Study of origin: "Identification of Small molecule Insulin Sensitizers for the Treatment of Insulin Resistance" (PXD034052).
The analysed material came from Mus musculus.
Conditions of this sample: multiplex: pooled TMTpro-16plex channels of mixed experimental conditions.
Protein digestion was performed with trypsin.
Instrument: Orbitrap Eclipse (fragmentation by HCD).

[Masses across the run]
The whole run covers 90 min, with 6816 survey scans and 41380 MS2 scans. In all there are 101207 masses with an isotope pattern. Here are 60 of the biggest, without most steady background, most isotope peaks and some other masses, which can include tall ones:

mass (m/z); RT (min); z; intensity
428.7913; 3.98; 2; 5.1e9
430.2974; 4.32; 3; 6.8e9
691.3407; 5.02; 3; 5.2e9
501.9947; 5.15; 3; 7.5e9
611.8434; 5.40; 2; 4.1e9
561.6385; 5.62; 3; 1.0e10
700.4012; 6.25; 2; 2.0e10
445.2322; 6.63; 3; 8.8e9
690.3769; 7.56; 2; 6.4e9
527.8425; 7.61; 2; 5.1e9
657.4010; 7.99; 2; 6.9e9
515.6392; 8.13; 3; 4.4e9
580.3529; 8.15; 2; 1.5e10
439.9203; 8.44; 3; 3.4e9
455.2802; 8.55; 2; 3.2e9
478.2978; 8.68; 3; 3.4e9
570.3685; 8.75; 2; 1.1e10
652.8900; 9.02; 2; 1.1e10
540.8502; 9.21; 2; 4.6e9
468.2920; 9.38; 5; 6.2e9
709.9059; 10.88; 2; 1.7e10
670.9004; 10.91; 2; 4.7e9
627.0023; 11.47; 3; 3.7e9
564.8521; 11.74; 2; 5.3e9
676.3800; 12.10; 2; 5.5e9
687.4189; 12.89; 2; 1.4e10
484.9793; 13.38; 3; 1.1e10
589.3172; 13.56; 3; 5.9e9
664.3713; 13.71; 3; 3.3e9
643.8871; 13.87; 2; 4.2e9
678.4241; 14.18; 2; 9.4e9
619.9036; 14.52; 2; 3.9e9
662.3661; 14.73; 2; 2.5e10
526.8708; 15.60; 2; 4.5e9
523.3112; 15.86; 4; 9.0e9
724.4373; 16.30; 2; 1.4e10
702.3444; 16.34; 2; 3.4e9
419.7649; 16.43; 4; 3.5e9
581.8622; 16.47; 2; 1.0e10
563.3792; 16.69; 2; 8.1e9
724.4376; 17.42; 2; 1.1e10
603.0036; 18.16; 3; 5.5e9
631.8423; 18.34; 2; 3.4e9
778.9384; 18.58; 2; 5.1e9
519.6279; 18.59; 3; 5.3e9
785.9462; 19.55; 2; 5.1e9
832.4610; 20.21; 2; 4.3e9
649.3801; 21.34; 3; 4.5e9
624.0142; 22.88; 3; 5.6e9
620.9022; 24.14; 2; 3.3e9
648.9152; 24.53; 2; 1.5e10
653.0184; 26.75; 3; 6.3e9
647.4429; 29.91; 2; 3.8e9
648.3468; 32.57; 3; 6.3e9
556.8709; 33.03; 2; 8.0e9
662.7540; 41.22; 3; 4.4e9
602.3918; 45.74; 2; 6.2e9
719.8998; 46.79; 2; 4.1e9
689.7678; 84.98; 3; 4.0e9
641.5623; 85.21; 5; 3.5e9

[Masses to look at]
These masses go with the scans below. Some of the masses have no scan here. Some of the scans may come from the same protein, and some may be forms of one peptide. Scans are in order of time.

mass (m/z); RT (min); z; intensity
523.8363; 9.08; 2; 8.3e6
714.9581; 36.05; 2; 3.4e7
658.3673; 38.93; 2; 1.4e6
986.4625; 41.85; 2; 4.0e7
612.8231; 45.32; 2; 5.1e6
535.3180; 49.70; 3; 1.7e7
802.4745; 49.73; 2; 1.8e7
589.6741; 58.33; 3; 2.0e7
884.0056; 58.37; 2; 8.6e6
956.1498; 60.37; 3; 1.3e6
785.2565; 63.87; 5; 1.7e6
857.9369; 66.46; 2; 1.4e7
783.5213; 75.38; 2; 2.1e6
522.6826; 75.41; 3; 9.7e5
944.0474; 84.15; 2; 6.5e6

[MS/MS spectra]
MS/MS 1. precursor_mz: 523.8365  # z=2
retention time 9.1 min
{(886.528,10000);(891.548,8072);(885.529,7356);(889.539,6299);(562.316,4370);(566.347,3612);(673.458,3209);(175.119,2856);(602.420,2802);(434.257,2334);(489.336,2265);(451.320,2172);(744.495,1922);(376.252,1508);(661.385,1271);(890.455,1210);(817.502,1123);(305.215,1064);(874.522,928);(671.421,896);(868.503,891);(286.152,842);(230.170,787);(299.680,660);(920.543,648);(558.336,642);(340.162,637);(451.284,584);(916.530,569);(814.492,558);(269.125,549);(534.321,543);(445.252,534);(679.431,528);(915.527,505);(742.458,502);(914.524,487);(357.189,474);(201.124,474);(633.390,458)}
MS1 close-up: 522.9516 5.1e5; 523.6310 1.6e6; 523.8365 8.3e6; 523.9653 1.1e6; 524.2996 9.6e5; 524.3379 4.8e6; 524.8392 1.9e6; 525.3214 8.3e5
Ion assignments:
673.458,b4+
175.119,y1+
602.420,b3+
489.336,b2+
744.495,b5+
376.252,b1+
305.215,tag ion
671.421,y6+
286.152,y2-NH3+
558.336,y5+
445.252,y4+
357.189,y3-NH3+
Assignment: (tmtpro)-AILAAQR (firm, 99%)

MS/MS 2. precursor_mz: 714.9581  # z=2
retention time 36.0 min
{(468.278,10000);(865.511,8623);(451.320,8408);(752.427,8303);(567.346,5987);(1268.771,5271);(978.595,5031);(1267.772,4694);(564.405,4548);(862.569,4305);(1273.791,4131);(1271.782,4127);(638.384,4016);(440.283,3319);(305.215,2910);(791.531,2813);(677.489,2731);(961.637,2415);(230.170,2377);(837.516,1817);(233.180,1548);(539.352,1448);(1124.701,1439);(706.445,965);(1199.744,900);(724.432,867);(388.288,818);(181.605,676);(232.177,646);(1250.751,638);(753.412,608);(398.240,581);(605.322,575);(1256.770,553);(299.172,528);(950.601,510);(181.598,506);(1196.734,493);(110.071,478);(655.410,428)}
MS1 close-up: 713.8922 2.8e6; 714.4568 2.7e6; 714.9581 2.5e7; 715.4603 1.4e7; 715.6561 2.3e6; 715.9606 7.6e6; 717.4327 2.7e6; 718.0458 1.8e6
Ion assignments:
468.278,b1+
865.511,b5+
451.320,y1+
752.427,b4+
567.346,b2+
978.595,b6+
564.405,y2+
862.569,y5+
638.384,b3+
440.283,a1+
305.215,tag ion
791.531,y4+
677.489,y3+
961.637,y6+
837.516,a5+
539.352,a2+
706.445,parent-NH3++
724.432,a4+
398.240,internal-VANL
299.172,internal-ANL
950.601,a6+
Assignment: (tmtpro)-YVANLIK(tmtpro) (tentative, 50%) / (tmtpro)-YVANLLK(tmtpro) (tentative, 50%)
Leucine and isoleucine cannot be told apart here.

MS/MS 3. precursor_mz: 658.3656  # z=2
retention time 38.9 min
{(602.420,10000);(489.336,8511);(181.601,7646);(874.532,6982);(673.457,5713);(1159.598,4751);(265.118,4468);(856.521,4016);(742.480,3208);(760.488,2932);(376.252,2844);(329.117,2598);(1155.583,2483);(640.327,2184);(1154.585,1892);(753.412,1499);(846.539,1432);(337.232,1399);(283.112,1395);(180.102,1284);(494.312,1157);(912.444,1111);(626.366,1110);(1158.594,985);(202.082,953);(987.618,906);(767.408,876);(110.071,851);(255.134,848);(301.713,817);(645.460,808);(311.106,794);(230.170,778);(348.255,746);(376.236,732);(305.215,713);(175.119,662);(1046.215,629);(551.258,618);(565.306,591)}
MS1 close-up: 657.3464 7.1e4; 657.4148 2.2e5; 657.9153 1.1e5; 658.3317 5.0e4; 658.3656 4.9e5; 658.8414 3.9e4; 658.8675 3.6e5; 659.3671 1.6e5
Ion assignments:
602.420,b3+
489.336,b2+
874.532,b6+
673.457,b4+
265.118,y2-CH4SO+
856.521,b6-H2O+
742.480,b5-H2O+
760.488,b5+
376.252,b1+
329.117,y2+
846.539,a6+
626.366,parent-CH4SO++
202.082,internal-SN
987.618,b7+
645.460,a4+
311.106,y2-H2O+
348.255,a1+
305.215,tag ion
Assignment: (tmtpro)-AIIASNIM(ox)Y (firm, 99%)

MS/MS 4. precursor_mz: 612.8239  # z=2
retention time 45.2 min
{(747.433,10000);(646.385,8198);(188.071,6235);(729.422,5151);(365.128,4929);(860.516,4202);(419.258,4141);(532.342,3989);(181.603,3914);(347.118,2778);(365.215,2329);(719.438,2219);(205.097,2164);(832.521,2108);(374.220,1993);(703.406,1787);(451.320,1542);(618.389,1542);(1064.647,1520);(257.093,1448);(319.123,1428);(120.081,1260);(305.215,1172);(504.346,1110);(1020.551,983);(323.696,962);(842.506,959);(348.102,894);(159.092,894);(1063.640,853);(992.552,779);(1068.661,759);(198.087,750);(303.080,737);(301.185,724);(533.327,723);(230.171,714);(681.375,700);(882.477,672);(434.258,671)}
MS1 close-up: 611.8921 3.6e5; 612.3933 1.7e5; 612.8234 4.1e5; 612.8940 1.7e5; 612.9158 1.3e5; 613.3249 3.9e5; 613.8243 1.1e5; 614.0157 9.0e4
Ion assignments:
747.433,b4+
646.385,b3+
729.422,b4-H2O+
365.128,y2+
860.516,b5+
419.258,b1+
532.342,b2+
347.118,y2-H2O+
719.438,a4+
205.097,y1+
832.521,a5+
618.389,a3+
305.215,tag ion
504.346,a2+
1020.551,b6+
842.506,b5-H2O+
159.092,immonium W
992.552,a6+
Assignment: (tmtpro)-NLNTLC(cam)W (firm, 99%)

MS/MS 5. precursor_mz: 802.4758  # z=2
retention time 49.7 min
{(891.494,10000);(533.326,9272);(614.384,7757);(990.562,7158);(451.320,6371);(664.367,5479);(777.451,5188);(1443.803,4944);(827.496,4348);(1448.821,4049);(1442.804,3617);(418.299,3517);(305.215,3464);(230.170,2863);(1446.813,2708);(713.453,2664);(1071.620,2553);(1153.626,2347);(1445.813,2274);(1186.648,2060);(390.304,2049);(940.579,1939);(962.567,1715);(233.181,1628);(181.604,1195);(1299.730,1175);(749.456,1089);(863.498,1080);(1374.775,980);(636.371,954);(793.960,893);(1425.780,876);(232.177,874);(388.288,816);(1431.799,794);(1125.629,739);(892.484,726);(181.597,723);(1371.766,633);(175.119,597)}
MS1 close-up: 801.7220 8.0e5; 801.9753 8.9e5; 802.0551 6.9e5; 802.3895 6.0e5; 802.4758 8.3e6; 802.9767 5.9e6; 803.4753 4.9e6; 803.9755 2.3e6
Ion assignments:
891.494,b5+
533.326,b2+
614.384,y2+
990.562,b6+
451.320,y1+
664.367,b3+
777.451,b4+
827.496,y4+
418.299,b1+
305.215,tag ion
713.453,y3+
1071.620,y6+
1153.626,b7+
1186.648,y7+
390.304,a1+
940.579,y5+
962.567,a6+
749.456,a4+
863.498,a5+
636.371,a3+
793.960,parent-NH3++
1125.629,a7+
Assignment: (tmtpro)-LDMLNVYK(tmtpro) (firm, 99%)

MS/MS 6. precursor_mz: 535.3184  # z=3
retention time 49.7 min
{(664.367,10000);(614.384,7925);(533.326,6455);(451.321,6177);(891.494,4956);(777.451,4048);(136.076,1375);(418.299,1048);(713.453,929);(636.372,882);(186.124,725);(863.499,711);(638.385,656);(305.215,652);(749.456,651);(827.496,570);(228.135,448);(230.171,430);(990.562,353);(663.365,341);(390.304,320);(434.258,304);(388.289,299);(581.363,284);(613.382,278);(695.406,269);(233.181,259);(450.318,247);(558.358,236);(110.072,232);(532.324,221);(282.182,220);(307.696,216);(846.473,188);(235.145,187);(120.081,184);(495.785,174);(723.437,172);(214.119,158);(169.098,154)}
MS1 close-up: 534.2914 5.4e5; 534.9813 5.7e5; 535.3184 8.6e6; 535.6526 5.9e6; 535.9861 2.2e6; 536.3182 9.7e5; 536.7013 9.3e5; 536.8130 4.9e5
Same neutral mass as scan 5, at another charge and at about the same time. Shared peaks include scan 5's b3+, b4+, b5+, b6+, y1+, y2+, y3+ and y4+.
Ion assignments:
664.367,b3+
614.384,y2+
533.326,b2+
451.321,y1+
891.494,b5+
777.451,b4+
136.076,immonium Y
418.299,b1+
713.453,y3+
636.372,a3+
186.124,internal-NV-CO
863.499,a5+
305.215,tag ion
749.456,a4+
827.496,y4+
228.135,internal-LN
990.562,b6+
390.304,a1+
307.696,y2++
214.119,internal-NV
Assignment: (tmtpro)-LDMLNVYK(tmtpro) (firm, 99%)

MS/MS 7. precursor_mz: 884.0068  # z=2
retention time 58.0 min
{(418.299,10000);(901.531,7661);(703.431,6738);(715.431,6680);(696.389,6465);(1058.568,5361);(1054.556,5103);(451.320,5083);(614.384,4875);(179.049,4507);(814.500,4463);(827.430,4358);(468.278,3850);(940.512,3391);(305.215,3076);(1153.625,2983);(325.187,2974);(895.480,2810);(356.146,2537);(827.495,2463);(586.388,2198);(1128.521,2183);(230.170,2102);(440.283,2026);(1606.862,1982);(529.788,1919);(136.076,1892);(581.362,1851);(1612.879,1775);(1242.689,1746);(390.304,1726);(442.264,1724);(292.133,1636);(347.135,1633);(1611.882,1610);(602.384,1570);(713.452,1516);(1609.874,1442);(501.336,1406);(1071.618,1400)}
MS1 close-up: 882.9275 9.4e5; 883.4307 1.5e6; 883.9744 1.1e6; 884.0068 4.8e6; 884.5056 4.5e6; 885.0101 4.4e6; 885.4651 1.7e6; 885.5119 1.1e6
Against scan 5, the neutral mass is about 163.06 Da heavier. The peaks in common include scan 5's y1+, y2+, y3+, y4+ and y6+. Shifted by that mass: scan 5's b1+ to 581.362 (b2+ here), b2+ to 696.389 (b3+ here), b3+ to 827.430 (b4+ here), b4+ to 940.512 (b5+ here), b5+ to 1054.556 (b6+ here).
Ion assignments:
696.389,b3+
1054.556,b6+
451.320,y1+
614.384,y2+
827.430,b4+
468.278,b1+
940.512,b5+
305.215,tag ion
1153.625,b7+
827.495,y4+
440.283,a1+
136.076,immonium Y
581.362,b2+
713.452,y3+
1071.618,y6+
Assignment: (tmtpro)-YLDMLNVYK(tmtpro) (firm, 99%)

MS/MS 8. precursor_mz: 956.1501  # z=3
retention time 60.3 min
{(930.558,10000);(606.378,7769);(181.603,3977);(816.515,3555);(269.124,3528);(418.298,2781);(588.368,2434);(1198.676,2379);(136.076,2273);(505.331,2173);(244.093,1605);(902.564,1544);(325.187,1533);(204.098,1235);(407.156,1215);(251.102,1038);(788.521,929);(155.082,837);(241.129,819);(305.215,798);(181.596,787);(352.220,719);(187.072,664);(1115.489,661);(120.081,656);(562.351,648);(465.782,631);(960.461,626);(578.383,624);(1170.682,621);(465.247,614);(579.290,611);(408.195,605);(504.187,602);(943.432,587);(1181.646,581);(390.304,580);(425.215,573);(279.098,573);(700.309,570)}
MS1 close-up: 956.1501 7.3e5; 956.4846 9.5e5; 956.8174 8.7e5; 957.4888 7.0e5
Ion assignments:
930.558,b6+
606.378,b3+
816.515,b5+
269.124,internal-NPG
418.298,b1+
588.368,b3-H2O+
1198.676,b9+
136.076,immonium Y
505.331,b2+
244.093,internal-QD
902.564,a6+
325.187,internal-PLN
204.098,y2+
407.156,internal-QDY
251.102,internal-DY-CO
788.521,a5+
155.082,internal-PG
305.215,tag ion
187.072,y2-NH3+
120.081,immonium F
578.383,a3+
1170.682,a9+
465.247,internal-PGNPV
579.290,internal-PGNPVN
408.195,internal-M(ox)FI
504.187,internal-NNQM(ox)
1181.646,b9-NH3+
390.304,a1+
425.215,internal-NPVN
279.098,internal-DY
700.309,internal-PVNNQM(ox)
Assignment: (tmtpro)-ISTPLNPGNPVNNQM(ox)FIQDYVAN (good, 85%) / (tmtpro)-ISTPLNPGNP(ox)VNNQMFIQDYVAN (speculative, 5%)
The site of the modification is ambiguous.

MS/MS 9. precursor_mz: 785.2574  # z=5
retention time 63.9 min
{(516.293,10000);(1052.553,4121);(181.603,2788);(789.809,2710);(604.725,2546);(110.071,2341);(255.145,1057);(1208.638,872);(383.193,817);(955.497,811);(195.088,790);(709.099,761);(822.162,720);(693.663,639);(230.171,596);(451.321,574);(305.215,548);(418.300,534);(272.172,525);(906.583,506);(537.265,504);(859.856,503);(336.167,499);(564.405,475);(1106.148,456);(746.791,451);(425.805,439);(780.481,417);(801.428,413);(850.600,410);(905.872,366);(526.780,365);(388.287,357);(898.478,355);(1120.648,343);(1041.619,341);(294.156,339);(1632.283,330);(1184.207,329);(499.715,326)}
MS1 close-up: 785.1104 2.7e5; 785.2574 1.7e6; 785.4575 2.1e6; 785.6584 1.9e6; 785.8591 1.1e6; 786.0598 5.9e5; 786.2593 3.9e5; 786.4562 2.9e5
Ion assignments:
516.293,y4+
1052.553,y10+
789.809,b13+++
604.725,b8+++
110.071,immonium H
255.145,y2-NH3+
1208.638,y12+
383.193,internal-PGLD
955.497,y9+
195.088,internal-HG
709.099,b11+++
822.162,b14+++
305.215,tag ion
418.300,b1+
272.172,y2+
906.583,b8++
537.265,internal-PGPGLD
859.856,b15+++
746.791,b12+++
425.805,b2++
801.428,y7+
850.600,b2+
526.780,y10++
898.478,y8+
294.156,internal-HGV
1184.207,b13++
Assignment: (tmtpro)-LK(tmtpro)PGFEVK(tmtpro)PSELEPLHGVPGPGLDPFPR (firm, 99%)

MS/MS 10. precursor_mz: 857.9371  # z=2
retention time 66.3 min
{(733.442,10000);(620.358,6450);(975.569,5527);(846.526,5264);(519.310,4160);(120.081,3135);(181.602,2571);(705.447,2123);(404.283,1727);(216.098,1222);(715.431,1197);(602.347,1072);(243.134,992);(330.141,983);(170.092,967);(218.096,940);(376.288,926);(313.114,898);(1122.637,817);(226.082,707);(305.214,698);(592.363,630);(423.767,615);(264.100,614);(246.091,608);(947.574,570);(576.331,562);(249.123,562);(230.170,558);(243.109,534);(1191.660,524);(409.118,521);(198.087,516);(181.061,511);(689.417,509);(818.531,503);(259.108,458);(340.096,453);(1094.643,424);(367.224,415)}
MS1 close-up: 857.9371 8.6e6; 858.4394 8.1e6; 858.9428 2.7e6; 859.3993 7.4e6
Ion assignments:
733.442,b4+
620.358,b3+
975.569,b6+
846.526,b5+
519.310,b2+
120.081,immonium F
705.447,a4+
404.283,b1+
216.098,internal-SQ
715.431,b4-H2O+
602.347,b3-H2O+
243.134,internal-LE
330.141,internal-SQN
376.288,a1+
1122.637,b7+
305.214,tag ion
592.363,a3+
264.100,y2+
246.091,y2-H2O+
947.574,a6+
243.109,internal-QN
1191.660,b8-H2O+
198.087,internal-SQ-H2O
818.531,a5+
1094.643,a7+
Assignment: (tmtpro)-VDTILEFSQNMN (firm, 99%)

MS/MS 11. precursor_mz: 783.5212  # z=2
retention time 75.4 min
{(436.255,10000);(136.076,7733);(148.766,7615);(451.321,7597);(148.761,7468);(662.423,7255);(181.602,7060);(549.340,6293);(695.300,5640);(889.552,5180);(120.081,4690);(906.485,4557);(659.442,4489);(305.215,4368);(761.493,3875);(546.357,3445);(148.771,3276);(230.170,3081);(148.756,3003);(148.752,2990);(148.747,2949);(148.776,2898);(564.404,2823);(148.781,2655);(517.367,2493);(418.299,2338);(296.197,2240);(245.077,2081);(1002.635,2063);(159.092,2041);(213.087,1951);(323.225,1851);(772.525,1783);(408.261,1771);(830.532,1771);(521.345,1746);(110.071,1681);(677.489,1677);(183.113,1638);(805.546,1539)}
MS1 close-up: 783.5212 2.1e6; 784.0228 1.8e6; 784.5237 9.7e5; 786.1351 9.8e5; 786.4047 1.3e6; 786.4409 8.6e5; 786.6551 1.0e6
Ion assignments:
436.255,b1+
451.321,y1+
662.423,b3+
549.340,b2+
889.552,b5+
305.215,tag ion
761.493,b4+
564.404,y2+
1002.635,b6+
408.261,a1+
521.345,a2+
677.489,y3+
805.546,y4+
Assignment: (tmtpro)-MILVQILK(tmtpro) (firm, 99%)

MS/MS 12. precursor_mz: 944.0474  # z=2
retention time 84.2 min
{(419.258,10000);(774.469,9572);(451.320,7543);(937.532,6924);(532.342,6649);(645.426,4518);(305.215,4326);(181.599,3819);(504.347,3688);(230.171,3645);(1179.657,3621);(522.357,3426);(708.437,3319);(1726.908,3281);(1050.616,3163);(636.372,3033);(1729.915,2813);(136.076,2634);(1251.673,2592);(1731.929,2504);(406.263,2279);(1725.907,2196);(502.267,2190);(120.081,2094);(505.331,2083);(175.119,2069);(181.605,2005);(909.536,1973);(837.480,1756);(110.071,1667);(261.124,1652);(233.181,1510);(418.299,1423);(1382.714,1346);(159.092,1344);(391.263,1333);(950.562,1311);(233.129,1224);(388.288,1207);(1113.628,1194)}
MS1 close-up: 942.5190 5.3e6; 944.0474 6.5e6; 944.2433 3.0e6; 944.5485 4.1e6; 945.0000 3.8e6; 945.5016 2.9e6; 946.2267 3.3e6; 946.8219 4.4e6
Ion assignments:
419.258,b1+
774.469,b4+
451.320,y1+
937.532,b5+
532.342,b2+
645.426,b3+
305.215,tag ion
504.347,a2+
1179.657,b7+
522.357,y2+
708.437,y3+
1050.616,b6+
136.076,immonium Y
505.331,y2-NH3+
909.536,a5+
837.480,y4+
159.092,immonium W
391.263,a1+
950.562,y5+
1113.628,y6+
Assignment: (tmtpro)-NILEYLEWAK(tmtpro) (firm, 99%)

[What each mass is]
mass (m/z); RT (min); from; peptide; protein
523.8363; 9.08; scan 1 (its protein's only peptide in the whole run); (tmtpro)-AILAAQR; Edf1 (rests on one peptide)
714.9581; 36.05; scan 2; (tmtpro)-YVANLIK(tmtpro) (I or L uncertain); Xpo1 (or a close relative)
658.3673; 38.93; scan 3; (tmtpro)-AIIASNIM(ox)Y; Xpo1
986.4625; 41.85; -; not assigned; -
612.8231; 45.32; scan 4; (tmtpro)-NLNTLC(cam)W; Xpo1
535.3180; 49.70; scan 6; (tmtpro)-LDMLNVYK(tmtpro); Xpo1
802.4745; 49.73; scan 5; (tmtpro)-LDMLNVYK(tmtpro); Xpo1
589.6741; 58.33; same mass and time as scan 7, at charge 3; (tmtpro)-YLDMLNVYK(tmtpro); Xpo1
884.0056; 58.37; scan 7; (tmtpro)-YLDMLNVYK(tmtpro); Xpo1
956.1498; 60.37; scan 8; (tmtpro)-ISTPLNPGNPVNNQM(ox)FIQDYVAN (site uncertain); Xpo1
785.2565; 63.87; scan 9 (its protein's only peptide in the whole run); (tmtpro)-LK(tmtpro)PGFEVK(tmtpro)PSELEPLHGVPGPGLDPFPR; Atn1 (rests on one peptide)
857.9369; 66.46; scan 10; (tmtpro)-VDTILEFSQNMN; Xpo1
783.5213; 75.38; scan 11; (tmtpro)-MILVQILK(tmtpro); Xpo1
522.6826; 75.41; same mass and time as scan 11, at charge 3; (tmtpro)-MILVQILK(tmtpro); Xpo1
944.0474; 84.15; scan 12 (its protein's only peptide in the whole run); (tmtpro)-NILEYLEWAK(tmtpro); Cdc42bpa (rests on one peptide)

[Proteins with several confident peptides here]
- Scans 2, 3, 4, 5, 6, 7, 8, 10 and 11: 8 peptides of Exportin-1 (Xpo1, Q6P5F9). These scans cover residues 63-74, 132-139, 493-499, 538-546, 714-722 and 958-983 of its 1071 residues. 1 of the peptides could also come from a close relative.